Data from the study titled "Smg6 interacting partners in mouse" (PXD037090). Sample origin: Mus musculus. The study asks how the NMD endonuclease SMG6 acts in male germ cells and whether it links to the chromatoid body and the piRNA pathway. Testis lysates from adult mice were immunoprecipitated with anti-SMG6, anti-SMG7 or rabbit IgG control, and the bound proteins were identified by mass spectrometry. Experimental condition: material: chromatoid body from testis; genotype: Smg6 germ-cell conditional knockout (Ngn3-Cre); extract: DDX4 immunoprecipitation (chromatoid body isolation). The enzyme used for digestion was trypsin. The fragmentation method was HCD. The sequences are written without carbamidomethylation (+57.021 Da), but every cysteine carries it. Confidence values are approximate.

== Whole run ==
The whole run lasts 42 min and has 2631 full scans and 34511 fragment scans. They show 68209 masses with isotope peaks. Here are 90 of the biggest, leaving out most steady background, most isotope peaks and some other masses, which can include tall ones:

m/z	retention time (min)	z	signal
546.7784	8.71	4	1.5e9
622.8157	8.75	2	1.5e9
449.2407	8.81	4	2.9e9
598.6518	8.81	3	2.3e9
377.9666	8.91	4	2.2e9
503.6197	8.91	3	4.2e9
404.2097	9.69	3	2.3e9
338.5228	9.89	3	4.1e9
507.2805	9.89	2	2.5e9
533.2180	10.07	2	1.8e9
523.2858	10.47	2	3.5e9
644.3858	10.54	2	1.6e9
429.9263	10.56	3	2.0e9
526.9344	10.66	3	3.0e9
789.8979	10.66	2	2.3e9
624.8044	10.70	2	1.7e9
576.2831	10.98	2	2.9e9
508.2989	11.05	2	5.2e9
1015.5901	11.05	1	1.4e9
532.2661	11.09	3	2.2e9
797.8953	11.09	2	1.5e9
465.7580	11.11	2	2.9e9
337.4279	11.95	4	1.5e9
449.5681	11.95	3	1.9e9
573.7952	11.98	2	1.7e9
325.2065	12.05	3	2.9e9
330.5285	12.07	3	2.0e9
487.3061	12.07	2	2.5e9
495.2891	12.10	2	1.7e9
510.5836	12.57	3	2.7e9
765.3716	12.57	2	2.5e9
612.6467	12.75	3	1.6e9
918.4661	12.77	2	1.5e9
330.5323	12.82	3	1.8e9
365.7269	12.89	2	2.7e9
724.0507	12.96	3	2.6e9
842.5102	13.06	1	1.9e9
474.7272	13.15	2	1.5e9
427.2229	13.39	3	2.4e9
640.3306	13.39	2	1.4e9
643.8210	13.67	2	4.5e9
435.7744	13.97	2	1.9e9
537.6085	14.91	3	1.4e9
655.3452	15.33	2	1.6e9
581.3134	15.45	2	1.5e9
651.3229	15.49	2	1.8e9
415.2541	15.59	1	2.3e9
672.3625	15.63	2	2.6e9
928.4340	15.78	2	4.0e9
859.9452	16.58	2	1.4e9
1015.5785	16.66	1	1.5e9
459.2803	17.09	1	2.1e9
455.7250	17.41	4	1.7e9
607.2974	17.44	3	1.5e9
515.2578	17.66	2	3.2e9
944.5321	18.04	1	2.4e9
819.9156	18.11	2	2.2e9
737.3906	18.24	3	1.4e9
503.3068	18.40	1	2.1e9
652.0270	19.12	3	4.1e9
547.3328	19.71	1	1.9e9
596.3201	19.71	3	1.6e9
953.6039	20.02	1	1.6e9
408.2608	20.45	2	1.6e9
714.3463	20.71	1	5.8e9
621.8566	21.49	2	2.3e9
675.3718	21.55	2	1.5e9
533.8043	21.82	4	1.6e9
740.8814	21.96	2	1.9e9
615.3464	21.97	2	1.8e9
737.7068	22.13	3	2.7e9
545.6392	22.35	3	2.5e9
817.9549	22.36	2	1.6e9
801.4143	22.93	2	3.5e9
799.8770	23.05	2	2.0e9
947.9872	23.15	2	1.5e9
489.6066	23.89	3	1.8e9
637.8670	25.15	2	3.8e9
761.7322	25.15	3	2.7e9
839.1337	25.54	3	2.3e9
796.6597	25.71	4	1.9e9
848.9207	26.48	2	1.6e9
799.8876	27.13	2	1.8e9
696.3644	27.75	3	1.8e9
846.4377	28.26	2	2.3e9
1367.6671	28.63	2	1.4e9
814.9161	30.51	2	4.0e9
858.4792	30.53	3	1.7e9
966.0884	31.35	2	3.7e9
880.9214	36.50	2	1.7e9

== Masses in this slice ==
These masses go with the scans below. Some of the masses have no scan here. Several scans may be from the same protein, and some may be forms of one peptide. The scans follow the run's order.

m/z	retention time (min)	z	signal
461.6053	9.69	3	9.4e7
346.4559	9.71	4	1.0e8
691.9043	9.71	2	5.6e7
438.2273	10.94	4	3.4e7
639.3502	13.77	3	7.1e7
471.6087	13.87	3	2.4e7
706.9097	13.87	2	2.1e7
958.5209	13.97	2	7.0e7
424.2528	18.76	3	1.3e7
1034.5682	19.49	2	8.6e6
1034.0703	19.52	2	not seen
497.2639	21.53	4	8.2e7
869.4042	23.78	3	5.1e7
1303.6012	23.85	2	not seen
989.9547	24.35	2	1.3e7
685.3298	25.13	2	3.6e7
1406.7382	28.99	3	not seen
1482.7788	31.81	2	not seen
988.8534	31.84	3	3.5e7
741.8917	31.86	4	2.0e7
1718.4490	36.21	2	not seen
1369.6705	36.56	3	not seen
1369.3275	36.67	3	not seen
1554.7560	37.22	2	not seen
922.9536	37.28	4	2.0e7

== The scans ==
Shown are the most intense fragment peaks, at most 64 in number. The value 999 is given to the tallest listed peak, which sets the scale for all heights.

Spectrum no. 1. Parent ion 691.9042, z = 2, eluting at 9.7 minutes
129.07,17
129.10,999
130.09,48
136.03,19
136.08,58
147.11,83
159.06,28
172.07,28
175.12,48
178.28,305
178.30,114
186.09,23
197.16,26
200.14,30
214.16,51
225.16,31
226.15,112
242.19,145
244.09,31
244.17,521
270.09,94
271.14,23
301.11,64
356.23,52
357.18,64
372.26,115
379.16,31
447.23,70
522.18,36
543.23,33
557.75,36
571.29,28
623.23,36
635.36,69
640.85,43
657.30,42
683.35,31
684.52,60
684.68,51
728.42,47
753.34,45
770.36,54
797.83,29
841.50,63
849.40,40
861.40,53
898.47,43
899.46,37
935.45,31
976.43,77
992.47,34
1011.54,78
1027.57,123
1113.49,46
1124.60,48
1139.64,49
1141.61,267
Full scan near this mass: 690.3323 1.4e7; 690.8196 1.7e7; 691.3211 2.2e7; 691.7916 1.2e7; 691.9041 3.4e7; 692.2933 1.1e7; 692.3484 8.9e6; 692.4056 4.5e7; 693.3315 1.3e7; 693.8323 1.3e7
Assignments: 147.11 = y1 +K; 244.17 = y2 +P; 372.26 = y3 +K; 728.42 = y6 +ENI; 841.50 = y7 +L; 1027.57 = y9 +GE; 1141.61 = y10 +N; 635.36 = y11 2+ +K; 242.19 = b2 +LK; 356.23 = b3 +N; 898.47 = b8; 1011.54 = b9 +I; 1139.64 = b10 +K; 129.10 = y1-H2O; 130.09 = y1-NH3; 226.15 = y2-H2O; 1124.60 = y10-NH3; 225.16 = b2-NH3; 301.11 = internal NGE; 357.18 = internal LEN
Candidates: {"LKNGELENIKPK": "99%"}

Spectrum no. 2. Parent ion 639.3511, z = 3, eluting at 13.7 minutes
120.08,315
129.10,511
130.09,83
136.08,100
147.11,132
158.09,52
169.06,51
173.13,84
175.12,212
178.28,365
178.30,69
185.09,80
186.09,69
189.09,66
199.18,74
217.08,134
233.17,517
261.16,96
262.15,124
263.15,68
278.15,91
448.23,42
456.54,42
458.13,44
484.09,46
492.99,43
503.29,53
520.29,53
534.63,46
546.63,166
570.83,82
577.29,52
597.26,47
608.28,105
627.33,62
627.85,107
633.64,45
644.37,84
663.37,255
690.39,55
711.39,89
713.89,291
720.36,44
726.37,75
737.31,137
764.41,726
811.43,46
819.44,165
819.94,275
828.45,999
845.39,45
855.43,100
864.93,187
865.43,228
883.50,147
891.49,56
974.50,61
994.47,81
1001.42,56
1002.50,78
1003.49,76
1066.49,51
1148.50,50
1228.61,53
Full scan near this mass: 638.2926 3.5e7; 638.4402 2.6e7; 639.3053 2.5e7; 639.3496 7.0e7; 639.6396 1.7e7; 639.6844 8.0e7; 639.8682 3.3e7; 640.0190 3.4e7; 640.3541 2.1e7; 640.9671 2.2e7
Assignments: 175.12 = y1 +R; 883.50 = y9; 570.83 = y11 2+ +TR; 627.85 = y12 2+ +N; 663.37 = y13 2+ +A; 713.89 = y14 2+ +T; 764.41 = y15 2+ +T; 828.45 = y16 2+ +Q; 261.16 = b2 +FI; 158.09 = y1-NH3; 819.44 = y16-H2O 2+; 819.94 = y16-NH3 2+; 233.17 = a2; 185.09 = internal PS; 186.09 = internal AN; 120.08 = immonium F
Candidates: {"FIQTTANTRPSVSAPAVR": "90%"}

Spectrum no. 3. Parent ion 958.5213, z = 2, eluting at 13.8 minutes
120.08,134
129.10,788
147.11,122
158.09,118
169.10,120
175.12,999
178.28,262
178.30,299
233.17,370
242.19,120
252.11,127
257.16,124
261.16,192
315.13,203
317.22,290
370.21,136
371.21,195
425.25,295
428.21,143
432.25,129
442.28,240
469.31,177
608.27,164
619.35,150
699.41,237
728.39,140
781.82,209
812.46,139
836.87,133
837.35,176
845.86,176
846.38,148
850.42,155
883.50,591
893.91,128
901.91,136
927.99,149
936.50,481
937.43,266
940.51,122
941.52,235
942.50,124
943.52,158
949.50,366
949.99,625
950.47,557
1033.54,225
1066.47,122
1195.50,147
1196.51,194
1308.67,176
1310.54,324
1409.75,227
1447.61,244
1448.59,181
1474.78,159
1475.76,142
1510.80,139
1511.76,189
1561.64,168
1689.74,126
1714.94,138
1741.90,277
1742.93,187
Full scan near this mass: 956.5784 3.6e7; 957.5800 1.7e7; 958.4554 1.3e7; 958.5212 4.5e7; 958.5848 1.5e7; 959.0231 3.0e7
Same neutral mass as scan 2, in a different charge state and at about the same time. Shared peaks include that scan's b2, y1 and y9.
Assignments: 175.12 = y1 +R; 442.28 = y4 +PAV; 699.41 = y7 +VSA; 883.50 = y9 +PS; 261.16 = b2 +FI; 1033.54 = b9; 1474.78 = b14; 1741.90 = b17 +PAV; 158.09 = y1-NH3; 257.16 = y2-NH3; 425.25 = y4-NH3; 619.35 = y12-NH3 2+; 1409.75 = y14-NH3; 1510.80 = y15-NH3; 371.21 = b3-H2O; 233.17 = a2; 949.50 = precursor-H2O 2+; 949.99 = precursor-NH3 2+; 120.08 = immonium F
Candidates: {"FIQTTANTRPSVSAPAVR": "90%"}

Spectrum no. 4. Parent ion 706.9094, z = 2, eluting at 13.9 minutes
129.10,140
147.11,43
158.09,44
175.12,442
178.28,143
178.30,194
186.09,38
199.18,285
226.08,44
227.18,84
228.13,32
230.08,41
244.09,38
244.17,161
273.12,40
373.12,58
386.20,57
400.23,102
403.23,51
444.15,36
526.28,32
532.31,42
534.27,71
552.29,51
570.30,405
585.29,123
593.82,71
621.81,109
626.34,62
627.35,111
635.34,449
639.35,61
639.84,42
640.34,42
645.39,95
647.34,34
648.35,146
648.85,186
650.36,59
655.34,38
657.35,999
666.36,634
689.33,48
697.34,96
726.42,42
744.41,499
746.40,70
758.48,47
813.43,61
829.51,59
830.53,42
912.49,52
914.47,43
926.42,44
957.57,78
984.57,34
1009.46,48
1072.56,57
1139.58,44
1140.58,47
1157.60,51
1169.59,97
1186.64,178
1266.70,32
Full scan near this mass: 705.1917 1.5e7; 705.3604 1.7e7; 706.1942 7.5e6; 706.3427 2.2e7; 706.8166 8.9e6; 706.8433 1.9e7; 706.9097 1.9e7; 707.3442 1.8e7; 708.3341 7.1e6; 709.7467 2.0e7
Assignments: 147.11 = y1 +K; 532.31 = y4 +KQE; 645.39 = y5 +L; 758.48 = y6 +I; 829.51 = y7 +A; 957.57 = y9 +GA; 1186.64 = y11 +ND; 593.82 = y11 2+; 650.36 = y12 2+ +I; 227.18 = b2 +II; 655.34 = b7; 1266.70 = b12; 129.10 = y1-H2O; 386.20 = y3-H2O; 199.18 = a2
Candidates: {"IINDGAAILKQEK": "99%"}

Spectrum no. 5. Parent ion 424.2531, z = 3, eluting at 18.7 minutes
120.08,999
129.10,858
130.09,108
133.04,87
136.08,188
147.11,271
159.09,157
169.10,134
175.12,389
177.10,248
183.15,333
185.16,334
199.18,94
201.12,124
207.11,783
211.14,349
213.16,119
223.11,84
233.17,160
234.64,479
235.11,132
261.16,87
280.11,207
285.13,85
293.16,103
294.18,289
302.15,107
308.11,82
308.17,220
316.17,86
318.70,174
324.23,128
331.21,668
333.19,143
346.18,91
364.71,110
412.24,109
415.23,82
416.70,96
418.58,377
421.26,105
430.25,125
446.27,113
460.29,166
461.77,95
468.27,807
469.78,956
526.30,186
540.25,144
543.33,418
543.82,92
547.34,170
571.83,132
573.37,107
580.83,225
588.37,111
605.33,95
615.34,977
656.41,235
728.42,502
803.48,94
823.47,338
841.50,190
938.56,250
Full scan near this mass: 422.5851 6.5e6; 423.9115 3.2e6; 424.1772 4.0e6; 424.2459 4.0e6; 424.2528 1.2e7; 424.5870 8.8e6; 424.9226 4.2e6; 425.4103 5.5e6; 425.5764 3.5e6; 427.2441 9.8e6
Assignments: 175.12 = y1 +R; 331.21 = y3 +GV; 468.27 = y4 +H; 234.64 = y4 2+; 615.34 = y5 +F; 308.17 = y5 2+; 728.42 = y6 +I; 364.71 = y6 2+; 841.50 = y7 +L; 421.26 = y7 2+; 938.56 = y8 +P; 469.78 = y8 2+; 571.83 = y10 2+ +GF; 333.19 = b3 +KGF; 430.25 = b4 +P; 543.33 = b5 +L; 656.41 = b6 +I; 803.48 = b7 +F; 169.10 = b2-NH3; 316.17 = b3-NH3; 412.24 = b4-H2O; 207.11 = b4-NH3 2+; 526.30 = b5-NH3; 461.77 = b8-H2O 2+; 418.58 = precursor-NH3 3+; 183.15 = internal PL-CO; 211.14 = internal PL; 233.17 = internal IF-CO; 261.16 = internal IF; 285.13 = internal FH; 302.15 = internal GFP; 324.23 = internal PLI; 415.23 = internal GFPL; 120.08 = immonium F
Candidates: {"KGFPLIFHGVR": "99%"}

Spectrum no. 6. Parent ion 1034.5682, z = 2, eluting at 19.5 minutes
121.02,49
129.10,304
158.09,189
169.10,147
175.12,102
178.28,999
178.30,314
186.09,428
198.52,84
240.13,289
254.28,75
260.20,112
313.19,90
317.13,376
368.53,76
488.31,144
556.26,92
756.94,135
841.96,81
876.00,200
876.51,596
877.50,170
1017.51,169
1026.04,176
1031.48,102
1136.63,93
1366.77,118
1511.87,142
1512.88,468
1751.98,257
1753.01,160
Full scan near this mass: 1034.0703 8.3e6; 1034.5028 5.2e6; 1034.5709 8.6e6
Assignments: 260.20 = y2 +LK; 488.31 = y4 +DL; 1511.87 = y13; 876.00 = y16 2+ +PAA; 186.09 = b2 +NA; 317.13 = b3 +M; 556.26 = b6 +PAA; 129.10 = y1-H2O; 158.09 = a2; 240.13 = internal PAA; 313.19 = internal PSK; 876.51 = y16 2+ isotope; 1512.88 = y13 isotope
Candidates: {"NAMPAAPSKDQVQLKDLLK with an M+1 precursor": "35%", "NAMPAAPSKDQVQ(+0.98)LKDLLK": "25%", "NAMPAAPSKDQ(+0.98)VQLKDLLK": "25%"}
The 1 Da shift has two readings: isotope or deamidation.

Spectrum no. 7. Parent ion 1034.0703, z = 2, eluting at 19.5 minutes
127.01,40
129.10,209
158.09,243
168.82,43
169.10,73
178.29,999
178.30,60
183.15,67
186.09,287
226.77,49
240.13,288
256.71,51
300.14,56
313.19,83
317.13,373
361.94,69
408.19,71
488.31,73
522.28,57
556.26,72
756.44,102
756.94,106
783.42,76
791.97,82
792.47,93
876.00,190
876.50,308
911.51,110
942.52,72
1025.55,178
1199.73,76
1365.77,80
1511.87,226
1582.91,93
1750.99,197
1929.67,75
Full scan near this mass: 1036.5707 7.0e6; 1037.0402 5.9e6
Assignments: 488.31 = y4; 1511.87 = y13; 756.44 = y13 2+; 1582.91 = y14 +A; 791.97 = y14 2+; 1750.99 = y16 +PA; 876.00 = y16 2+; 186.09 = b2 +NA; 317.13 = b3 +M; 556.26 = b6 +PAA; 129.10 = y1-H2O; 158.09 = a2; 1025.55 = precursor-NH3 2+; 240.13 = internal PAA; 300.14 = internal AMP; 313.19 = internal PSK; 756.94 = y13 2+ isotope; 876.50 = y16 2+ isotope
Candidates: {"NAMPAAPSKDQVQLKDLLK": "90%"}

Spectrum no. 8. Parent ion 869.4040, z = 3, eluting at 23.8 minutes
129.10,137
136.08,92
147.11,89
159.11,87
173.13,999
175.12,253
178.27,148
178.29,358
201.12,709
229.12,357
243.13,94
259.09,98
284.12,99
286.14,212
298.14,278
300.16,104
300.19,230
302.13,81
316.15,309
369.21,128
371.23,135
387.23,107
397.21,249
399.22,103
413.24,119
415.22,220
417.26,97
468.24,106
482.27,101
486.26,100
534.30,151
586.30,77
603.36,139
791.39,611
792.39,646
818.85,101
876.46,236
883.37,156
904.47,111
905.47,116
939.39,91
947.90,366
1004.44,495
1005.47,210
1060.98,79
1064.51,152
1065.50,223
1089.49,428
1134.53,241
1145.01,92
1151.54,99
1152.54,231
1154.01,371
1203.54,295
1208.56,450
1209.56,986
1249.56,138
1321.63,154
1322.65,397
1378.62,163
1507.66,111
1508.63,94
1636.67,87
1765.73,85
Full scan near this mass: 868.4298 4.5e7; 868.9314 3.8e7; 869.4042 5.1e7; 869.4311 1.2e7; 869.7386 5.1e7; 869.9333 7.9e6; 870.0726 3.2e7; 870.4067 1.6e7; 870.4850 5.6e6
Assignments: 175.12 = y1 +R; 417.26 = y3 +NK; 603.36 = y5 +SV; 876.46 = y8 +GSE; 1134.53 = y10 +EE; 1249.56 = y11 +D; 1378.62 = y12 +E; 1507.66 = y13 +E; 818.85 = y14 2+ +E; 1765.73 = y15 +E; 883.37 = y15 2+; 947.90 = y16 2+ +E; 1004.44 = y17 2+ +I; 1060.98 = y18 2+ +I; 1089.49 = y19 2+ +G; 1154.01 = y20 2+ +E; 1203.54 = y21 2+ +V; 201.12 = b2 +SI; 300.19 = b3 +V; 486.26 = b5 +EG; 1145.01 = y20-H2O 2+; 468.24 = b5-H2O; 173.13 = a2; 243.13 = internal IE; 259.09 = internal EE; 286.14 = internal VEG; 300.16 = internal EGI; 399.22 = internal IVEG; 413.24 = internal EGII
Candidates: {"SIVEGIIEEEEEDEEGSESVNKR": "99%"}
Probable co-eluting peptide: LDSVLGSCLPCPYVR (2+), giving 229.12 = b2; 316.15 = b3; 415.22 = b4; 534.30 = y4; 791.39 = y6; 904.47 = y7; 1064.51 = y8; 1151.54 = y9; 1208.56 = y10; 1321.63 = y11

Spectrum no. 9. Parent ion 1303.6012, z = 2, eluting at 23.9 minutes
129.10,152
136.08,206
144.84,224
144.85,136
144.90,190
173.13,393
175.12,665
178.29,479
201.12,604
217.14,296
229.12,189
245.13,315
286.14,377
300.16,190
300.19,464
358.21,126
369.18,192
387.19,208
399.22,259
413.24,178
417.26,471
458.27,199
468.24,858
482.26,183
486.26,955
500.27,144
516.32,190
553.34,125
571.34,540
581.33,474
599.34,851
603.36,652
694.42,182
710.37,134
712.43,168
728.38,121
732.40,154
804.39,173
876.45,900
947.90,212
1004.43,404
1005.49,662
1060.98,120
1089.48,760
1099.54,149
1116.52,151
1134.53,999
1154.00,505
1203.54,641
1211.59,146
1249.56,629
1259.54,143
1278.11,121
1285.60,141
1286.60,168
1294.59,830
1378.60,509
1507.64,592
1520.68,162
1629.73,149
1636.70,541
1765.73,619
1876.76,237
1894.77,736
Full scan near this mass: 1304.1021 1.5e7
The same neutral mass as scan 8, in a different charge state and at about the same time. Recurring here: scan 8's y12, y13, y15, y16 2+, y17 2+, y18 2+, y19 2+ and y21 2+.
Assignments: 175.12 = y1 +R; 417.26 = y3 +NK; 516.32 = y4 +V; 603.36 = y5 +S; 732.40 = y6 +E; 876.45 = y8 +GS; 1005.49 = y9 +E; 1134.53 = y10 +E; 1249.56 = y11 +D; 1378.60 = y12 +E; 1507.64 = y13 +E; 1636.70 = y14 +E; 1765.73 = y15 +E; 1894.77 = y16 +E; 947.90 = y16 2+; 1004.43 = y17 2+ +I; 1060.98 = y18 2+ +I; 1089.48 = y19 2+ +G; 1203.54 = y21 2+ +VE; 201.12 = b2 +SI; 300.19 = b3 +V; 486.26 = b5 +EG; 599.34 = b6 +I; 712.43 = b7 +I; 1099.54 = b10 +EEE; 1116.52 = y10-H2O; 1876.76 = y16-H2O; 468.24 = b5-H2O; 581.33 = b6-H2O; 173.13 = a2; 571.34 = a6; 1294.59 = precursor-H2O 2+; 229.12 = internal VE; 286.14 = internal VEG; 300.16 = internal EGI; 399.22 = internal IVEG; 413.24 = internal EGII
Candidates: {"SIVEGIIEEEEEDEEGSESVNKR": "99%"}

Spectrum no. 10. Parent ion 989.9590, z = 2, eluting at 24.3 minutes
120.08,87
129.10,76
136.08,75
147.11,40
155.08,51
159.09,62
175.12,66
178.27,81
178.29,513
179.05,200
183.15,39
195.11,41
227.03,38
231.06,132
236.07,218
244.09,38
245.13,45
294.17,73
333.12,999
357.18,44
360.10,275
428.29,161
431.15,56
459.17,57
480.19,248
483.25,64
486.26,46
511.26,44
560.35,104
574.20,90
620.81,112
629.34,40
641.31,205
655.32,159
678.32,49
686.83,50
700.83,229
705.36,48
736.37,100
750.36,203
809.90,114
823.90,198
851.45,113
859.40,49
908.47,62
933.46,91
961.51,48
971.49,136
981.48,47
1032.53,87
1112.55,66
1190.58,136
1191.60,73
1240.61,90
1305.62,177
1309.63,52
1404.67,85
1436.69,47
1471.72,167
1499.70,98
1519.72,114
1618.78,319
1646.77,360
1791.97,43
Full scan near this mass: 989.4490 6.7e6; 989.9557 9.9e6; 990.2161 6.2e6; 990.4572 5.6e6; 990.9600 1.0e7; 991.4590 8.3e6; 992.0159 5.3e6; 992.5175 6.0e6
Assignments: 179.05 = y1 +C; 236.07 = y2 +G; 333.12 = y3 +P; 480.19 = y4 +F; 294.17 = b2 +HR; 641.31 = b5 +FAE; 851.45 = b7 +PI; 908.47 = b8 +G; 483.25 = b9 2+ +G; 1112.55 = b10 +F; 1240.61 = b11 +Q; 620.81 = b11 2+; 700.83 = b12 2+ +C; 750.36 = b13 2+ +V; 1646.77 = b14 +F; 823.90 = b14 2+; 1618.78 = a14; 155.08 = internal PG; 245.13 = internal FP; 120.08 = immonium F
Candidates: {"HRFAEPIGGFQCVFPGC": "99%"}

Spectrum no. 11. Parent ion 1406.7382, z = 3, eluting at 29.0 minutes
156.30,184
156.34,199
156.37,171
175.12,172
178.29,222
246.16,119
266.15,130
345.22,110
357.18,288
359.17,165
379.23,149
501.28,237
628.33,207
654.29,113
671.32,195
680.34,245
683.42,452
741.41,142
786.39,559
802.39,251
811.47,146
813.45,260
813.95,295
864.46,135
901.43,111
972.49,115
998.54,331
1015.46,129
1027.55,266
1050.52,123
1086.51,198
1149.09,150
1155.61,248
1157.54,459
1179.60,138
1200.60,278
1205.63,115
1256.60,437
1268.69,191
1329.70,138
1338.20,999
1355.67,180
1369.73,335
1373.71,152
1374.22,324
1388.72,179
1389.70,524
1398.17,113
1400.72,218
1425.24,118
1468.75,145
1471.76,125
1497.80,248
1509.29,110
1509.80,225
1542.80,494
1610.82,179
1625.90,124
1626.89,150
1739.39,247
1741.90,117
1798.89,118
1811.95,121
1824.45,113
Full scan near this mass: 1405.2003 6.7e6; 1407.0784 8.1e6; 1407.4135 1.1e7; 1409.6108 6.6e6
Assignments: none
Candidates: unassigned

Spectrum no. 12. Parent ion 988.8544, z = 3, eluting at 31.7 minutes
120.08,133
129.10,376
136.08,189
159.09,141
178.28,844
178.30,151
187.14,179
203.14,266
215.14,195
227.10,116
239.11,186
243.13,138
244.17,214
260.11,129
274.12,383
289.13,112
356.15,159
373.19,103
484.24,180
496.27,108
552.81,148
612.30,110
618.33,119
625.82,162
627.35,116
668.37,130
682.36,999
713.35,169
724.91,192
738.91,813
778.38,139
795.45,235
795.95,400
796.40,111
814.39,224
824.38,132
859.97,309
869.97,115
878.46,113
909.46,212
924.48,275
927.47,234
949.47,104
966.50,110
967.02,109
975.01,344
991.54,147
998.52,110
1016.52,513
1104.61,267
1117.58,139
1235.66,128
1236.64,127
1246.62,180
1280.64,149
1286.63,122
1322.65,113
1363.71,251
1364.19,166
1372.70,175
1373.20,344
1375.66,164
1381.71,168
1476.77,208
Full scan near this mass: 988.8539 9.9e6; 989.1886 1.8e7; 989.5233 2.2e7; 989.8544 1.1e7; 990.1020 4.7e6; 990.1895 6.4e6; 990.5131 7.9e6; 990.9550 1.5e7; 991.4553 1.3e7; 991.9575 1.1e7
Assignments: 203.14 = y2 +IA; 1016.52 = y9; 1117.58 = y10 +T; 1246.62 = y11 +E; 1375.66 = y12 +E; 274.12 = b2 +IC; 878.46 = b7; 991.54 = b8 +L; 496.27 = b8 2+; 1104.61 = b9 +I; 552.81 = b9 2+; 1235.66 = b10 +M; 618.33 = b10 2+; 1363.71 = b11 +Q; 682.36 = b11 2+; 738.91 = b12 2+ +L; 795.45 = b13 2+ +L; 859.97 = b14 2+ +E; 924.48 = b15 2+ +E; 975.01 = b16 2+ +T; 1280.64 = b21 2+; 1381.71 = b23 2+ +TT; 998.52 = y9-H2O; 966.50 = b16-NH3 2+; 1372.70 = b23-H2O 2+; 1373.20 = b23-NH3 2+; 187.14 = internal TI-CO; 215.14 = internal TI; 227.10 = internal PE; 243.13 = internal EL; 260.11 = internal MQ; 289.13 = internal CK; 356.15 = internal PEE; 373.19 = internal IMQ; 484.24 = internal PEEK; 612.30 = internal PEEKQ; 795.95 = b13 2+ isotope
Candidates: {"ICKPLHELIMQLLEETPEEKQTTIA": "99%"}

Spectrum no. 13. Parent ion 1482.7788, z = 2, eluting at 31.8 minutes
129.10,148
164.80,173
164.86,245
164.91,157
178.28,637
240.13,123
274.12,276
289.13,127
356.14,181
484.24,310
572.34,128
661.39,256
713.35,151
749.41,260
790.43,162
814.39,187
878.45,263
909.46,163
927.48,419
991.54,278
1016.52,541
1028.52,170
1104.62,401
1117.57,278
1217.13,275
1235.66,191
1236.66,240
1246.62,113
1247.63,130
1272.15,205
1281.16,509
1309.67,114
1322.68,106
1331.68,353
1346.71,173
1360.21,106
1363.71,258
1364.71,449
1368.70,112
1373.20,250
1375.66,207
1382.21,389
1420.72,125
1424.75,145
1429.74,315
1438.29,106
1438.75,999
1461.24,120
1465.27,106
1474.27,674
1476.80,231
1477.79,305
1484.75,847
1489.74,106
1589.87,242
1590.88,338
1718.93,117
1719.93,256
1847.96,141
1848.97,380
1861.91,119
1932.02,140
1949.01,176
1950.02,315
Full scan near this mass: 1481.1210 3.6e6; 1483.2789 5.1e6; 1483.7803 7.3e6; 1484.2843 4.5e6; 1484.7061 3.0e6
Same neutral mass as scan 12, in a different charge state and at about the same time. Shared peaks include that scan's b8, b9, b10, b11, y9, y10, y11 and y12.
Assignments: 661.39 = y6; 790.43 = y7 +E; 1016.52 = y9 +PE; 1117.57 = y10 +T; 1246.62 = y11 +E; 1375.66 = y12 +E; 274.12 = b2 +IC; 749.41 = b6; 878.45 = b7 +E; 991.54 = b8 +L; 1104.62 = b9 +I; 1235.66 = b10 +M; 1363.71 = b11 +Q; 1476.80 = b12 +L; 1589.87 = b13 +L; 1718.93 = b14 +E; 1847.96 = b15 +E; 1949.01 = b16 +T; 1346.71 = b11-NH3; 1932.02 = b16-NH3; 1272.15 = b21-NH3 2+; 1322.68 = b22-NH3 2+; 1373.20 = b23-NH3 2+; 1429.74 = b24-NH3 2+; 1474.27 = precursor-NH3 2+; 356.14 = internal PEE; 1236.66 = b10 isotope; 1247.63 = y11 isotope; 1477.79 = b12 isotope; 1590.88 = b13 isotope; 1950.02 = b16 isotope
Candidates: {"ICKPLHELIMQLLEETPEEKQTTIA": "99%"}

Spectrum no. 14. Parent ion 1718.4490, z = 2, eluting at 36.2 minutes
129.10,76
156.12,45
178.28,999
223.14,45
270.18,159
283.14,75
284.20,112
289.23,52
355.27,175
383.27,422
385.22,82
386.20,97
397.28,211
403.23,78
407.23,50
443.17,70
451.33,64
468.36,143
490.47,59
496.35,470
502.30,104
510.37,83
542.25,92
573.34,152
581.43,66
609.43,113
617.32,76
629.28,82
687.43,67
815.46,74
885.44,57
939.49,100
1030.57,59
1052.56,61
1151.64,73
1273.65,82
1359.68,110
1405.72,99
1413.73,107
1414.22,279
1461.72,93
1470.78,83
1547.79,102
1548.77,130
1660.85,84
Assignments: 403.23 = y3 +QQK; 502.30 = y4 +V; 573.34 = y5 +A; 815.46 = y7 +Q(+0.98)L; 1461.72 = y13; 1413.73 = y26 2+; 270.18 = b3 +IVG; 383.27 = b4 +L; 496.35 = b5 +I; 609.43 = b6 +I; 129.10 = y1-H2O; 386.20 = y3-NH3; 355.27 = a4; 468.36 = a5; 283.14 = internal PAN; 284.20 = internal GLI; 397.28 = internal GLII; 443.17 = internal PANC; 629.28 = internal PANCVS; 1414.22 = y26 2+ isotope
Candidates: {"IVGLIIPANCVSPLVNLLSTSDQSQQ(+0.98)LAVQQK with an M+1 precursor": "55%", "IVGLIIPANCVSPLVNLLSTSDQSQQLAVQQK with an M+2 precursor": "20%", "IVGLIIPAN(+0.98)CVSPLVNLLSTSDQSQQLAVQQK with an M+1 precursor": "5%", "IVGLIIPANCVSPLVNLLSTSDQSQ(+0.98)QLAVQQK with an M+1 precursor": "5%"}
The 1 Da shift has two readings: isotope or deamidation.

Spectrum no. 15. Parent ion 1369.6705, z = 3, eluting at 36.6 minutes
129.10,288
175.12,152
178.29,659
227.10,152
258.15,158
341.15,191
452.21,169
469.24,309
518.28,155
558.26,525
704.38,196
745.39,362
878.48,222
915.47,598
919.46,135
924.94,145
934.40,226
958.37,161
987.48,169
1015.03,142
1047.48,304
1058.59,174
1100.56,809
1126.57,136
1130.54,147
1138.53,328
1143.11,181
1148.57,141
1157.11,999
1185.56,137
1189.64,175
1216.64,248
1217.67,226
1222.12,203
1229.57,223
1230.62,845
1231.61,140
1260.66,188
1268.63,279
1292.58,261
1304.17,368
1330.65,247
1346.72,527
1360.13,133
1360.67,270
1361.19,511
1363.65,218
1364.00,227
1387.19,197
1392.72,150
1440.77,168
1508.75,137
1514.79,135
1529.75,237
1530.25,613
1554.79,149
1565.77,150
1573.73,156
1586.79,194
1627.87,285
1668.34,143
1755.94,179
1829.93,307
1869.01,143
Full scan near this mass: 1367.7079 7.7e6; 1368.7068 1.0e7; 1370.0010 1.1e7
Assignments: 175.12 = y1 +R; 558.26 = y5; 919.46 = y8 +TFL; 1185.56 = y10 +HE; 924.94 = y16 2+; 1330.65 = y24 2+; 1387.19 = y25 2+ +L; 1508.75 = y27 2+ +GW; 1565.77 = y28 2+ +N; 1529.75 = b28 2+; 1363.65 = precursor-NH3 3+; 1530.25 = b28 2+ isotope
Candidates: {"TSISEETIDNGWLSALQLEAVTYAAQ(+0.98)QHETFLPNGDR with an M+1 precursor": "25%", "TSISEETIDNGWLSALQLEAVTYAAQQ(+0.98)HETFLPNGDR with an M+1 precursor": "25%", "TSISEETIDNGWLSALQ(+0.98)LEAVTYAAQQHETFLPNGDR with an M+1 precursor": "15%"}

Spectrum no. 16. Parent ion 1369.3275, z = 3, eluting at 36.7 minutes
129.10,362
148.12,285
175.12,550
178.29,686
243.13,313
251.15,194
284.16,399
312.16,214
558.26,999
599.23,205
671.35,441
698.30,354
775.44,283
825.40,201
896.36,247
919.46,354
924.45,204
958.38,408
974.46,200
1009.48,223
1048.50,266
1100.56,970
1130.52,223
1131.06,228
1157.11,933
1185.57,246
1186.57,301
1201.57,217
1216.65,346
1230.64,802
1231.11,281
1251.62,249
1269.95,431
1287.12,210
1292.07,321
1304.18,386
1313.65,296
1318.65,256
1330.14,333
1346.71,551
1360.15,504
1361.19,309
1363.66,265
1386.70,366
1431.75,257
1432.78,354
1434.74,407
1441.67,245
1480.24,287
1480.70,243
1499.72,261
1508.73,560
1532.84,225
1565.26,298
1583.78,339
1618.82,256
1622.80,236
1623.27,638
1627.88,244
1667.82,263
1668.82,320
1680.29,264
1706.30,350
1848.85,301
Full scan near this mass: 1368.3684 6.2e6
Assignments: 175.12 = y1 +R; 558.26 = y5; 671.35 = y6 +L; 919.46 = y8 +TF; 1048.50 = y9 +E; 1185.57 = y10 +H; 1313.65 = y11 +Q; 1848.85 = y16; 974.46 = y17 2+ +V; 1131.06 = y20 2+ +LEA; 1251.62 = y22 2+ +LQ; 1287.12 = y23 2+ +A; 1480.24 = y26 2+ +WLS; 1508.73 = y27 2+ +G; 1623.27 = y29 2+ +DN; 1186.57 = y21-NH3 2+; 1499.72 = y27-H2O 2+; 284.16 = b3-H2O; 1363.66 = precursor-NH3 3+
Candidates: {"TSISEETIDNGWLSALQLEAVTYAAQ(+0.98)QHETFLPNGDR": "25%", "TSISEETIDNGWLSALQLEAVTYAAQQ(+0.98)HETFLPNGDR": "25%", "TSISEETIDN(+0.98)GWLSALQLEAVTYAAQQHETFLPNGDR": "20%", "TSISEETIDNGWLSALQ(+0.98)LEAVTYAAQQHETFLPNGDR": "10%"}
The peaks do not settle the modification site.

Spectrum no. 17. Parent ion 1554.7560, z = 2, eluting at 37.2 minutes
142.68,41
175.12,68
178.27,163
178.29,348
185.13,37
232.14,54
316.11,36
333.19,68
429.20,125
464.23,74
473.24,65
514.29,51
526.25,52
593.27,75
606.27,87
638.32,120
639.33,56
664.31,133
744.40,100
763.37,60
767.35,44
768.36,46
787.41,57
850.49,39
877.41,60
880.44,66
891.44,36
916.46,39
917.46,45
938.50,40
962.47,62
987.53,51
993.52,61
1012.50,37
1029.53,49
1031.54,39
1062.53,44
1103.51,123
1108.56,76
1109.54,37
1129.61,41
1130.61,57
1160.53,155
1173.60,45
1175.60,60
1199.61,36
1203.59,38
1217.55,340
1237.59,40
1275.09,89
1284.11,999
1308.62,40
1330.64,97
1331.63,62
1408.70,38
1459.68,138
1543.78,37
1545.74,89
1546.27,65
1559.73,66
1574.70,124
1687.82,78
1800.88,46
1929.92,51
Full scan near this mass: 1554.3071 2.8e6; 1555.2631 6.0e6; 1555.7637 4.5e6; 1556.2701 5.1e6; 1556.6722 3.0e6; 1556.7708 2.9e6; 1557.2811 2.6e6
Assignments: 175.12 = y1 +R; 232.14 = y2 +G; 333.19 = y3 +T; 464.23 = y4 +M; 593.27 = y5 +E; 664.31 = y6 +A; 763.37 = y7 +V; 877.41 = y8 +N; 1103.51 = y10 +PE; 1160.53 = y11 +G; 1217.55 = y12 +G; 1330.64 = y13 +L; 1459.68 = y14 +E; 1574.70 = y15 +D; 1800.88 = y17 +LI; 1929.92 = y18 +E; 1284.11 = y24 2+; 185.13 = b2 +LA; 429.20 = b4 +ED; 639.33 = b6 +LP; 1308.62 = b12; 1331.63 = y25-H2O 2+; 1545.74 = precursor-H2O 2+; 316.11 = internal AED; 638.32 = internal PPNTLD
Candidates: {"LAEDLPPNTLDELIDELGGPENVAEMTGR": "99%"}

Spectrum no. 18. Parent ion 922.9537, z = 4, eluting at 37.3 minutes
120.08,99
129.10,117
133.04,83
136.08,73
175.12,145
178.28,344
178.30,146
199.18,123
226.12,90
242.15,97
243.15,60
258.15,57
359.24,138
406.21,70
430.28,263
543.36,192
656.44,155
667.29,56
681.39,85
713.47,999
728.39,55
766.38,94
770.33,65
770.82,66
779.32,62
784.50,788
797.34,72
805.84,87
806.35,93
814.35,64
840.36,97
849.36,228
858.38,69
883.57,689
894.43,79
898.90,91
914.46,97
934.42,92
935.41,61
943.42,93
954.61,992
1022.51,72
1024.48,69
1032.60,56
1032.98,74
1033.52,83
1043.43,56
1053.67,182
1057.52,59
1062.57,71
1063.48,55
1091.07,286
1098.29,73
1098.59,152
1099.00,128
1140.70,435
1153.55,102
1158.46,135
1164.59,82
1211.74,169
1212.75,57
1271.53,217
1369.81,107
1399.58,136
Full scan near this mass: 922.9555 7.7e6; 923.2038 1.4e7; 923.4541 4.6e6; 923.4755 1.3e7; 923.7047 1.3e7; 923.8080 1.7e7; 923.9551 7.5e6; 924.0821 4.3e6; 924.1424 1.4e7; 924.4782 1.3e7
Assignments: 175.12 = y1 +R; 766.38 = y5; 894.43 = y6 +Q; 1022.51 = y7 +Q; 1153.55 = y8 +M; 1024.48 = b18-NH3 2+; 120.08 = immonium F; 133.04 = immonium C(cam); 136.08 = immonium Y
Candidates: {"FVLDCKDKEPDVLFVGDSMVQLMQQYEIWR": "60%"}

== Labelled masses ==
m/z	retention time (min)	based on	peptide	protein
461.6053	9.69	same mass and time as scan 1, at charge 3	LKNGELENIKPK	Pafah1b2
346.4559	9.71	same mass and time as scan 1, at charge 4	LKNGELENIKPK	Pafah1b2
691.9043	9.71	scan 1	LKNGELENIKPK	Pafah1b2
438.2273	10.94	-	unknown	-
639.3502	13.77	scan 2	FIQTTANTRPSVSAPAVR	Sbno1
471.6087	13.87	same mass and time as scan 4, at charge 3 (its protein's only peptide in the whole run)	IINDGAAILKQEK	Ppp3cc (rests on one peptide)
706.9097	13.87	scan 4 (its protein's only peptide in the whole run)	IINDGAAILKQEK	Ppp3cc (rests on one peptide)
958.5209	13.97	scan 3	FIQTTANTRPSVSAPAVR	Sbno1
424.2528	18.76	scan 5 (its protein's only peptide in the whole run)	KGFPLIFHGVR	Mov10l1 (rests on one peptide)
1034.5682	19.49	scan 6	NAMPAAPSKDQVQLKDLLK with an M+1 precursor (uncertain)	Sbno1
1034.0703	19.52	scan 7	NAMPAAPSKDQVQLKDLLK	Sbno1
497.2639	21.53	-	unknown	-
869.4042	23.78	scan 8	SIVEGIIEEEEEDEEGSESVNKR	Ppme1
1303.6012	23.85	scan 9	SIVEGIIEEEEEDEEGSESVNKR	Ppme1
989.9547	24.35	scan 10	HRFAEPIGGFQCVFPGC	Ppme1
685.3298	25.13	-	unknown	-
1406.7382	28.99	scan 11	unknown	-
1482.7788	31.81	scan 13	ICKPLHELIMQLLEETPEEKQTTIA	Pafah1b2
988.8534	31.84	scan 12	ICKPLHELIMQLLEETPEEKQTTIA	Pafah1b2
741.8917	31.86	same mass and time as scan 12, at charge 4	ICKPLHELIMQLLEETPEEKQTTIA	Pafah1b2
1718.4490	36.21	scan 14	IVGLIIPANCVSPLVNLLSTSDQSQQ(+0.98)LAVQQK with an M+1 precursor (uncertain)	Sbno1
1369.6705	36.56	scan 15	TSISEETIDNGWLSALQLEAVTYAAQ(+0.98)QHETFLPNGDR with an M+1 precursor (only a guess)	Sbno1, if the peptide is right
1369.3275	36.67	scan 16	TSISEETIDNGWLSALQLEAVTYAAQ(+0.98)QHETFLPNGDR (only a guess)	Sbno1, if the peptide is right
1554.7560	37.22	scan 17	LAEDLPPNTLDELIDELGGPENVAEMTGR	Sbno1
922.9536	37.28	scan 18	FVLDCKDKEPDVLFVGDSMVQLMQQYEIWR (uncertain)	Pafah1b2, if the peptide is right

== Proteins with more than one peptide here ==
- Scans 1, 12 and 13: 2 peptides of Platelet-activating factor acetylhydrolase IB subunit alpha2 (Pafah1b2, Q61206). These scans cover residues 85-96 and 205-229 of its 229 residues. Scan 18 may belong here too.
- Scans 2, 3, 6, 7, 14 and 17: 4 peptides of Protein strawberry notch homolog 1 (Sbno1, Q689Z5). These scans cover residues 121-157, 862-890 and 1342-1373 of its 1390 residues. Scans 15 and 16 may belong here too.
- Scans 8, 9 and 10: 2 peptides of Protein phosphatase methylesterase 1 (Ppme1, Q8BVQ5). These scans cover residues 249-271 and 370-386 of its 386 residues.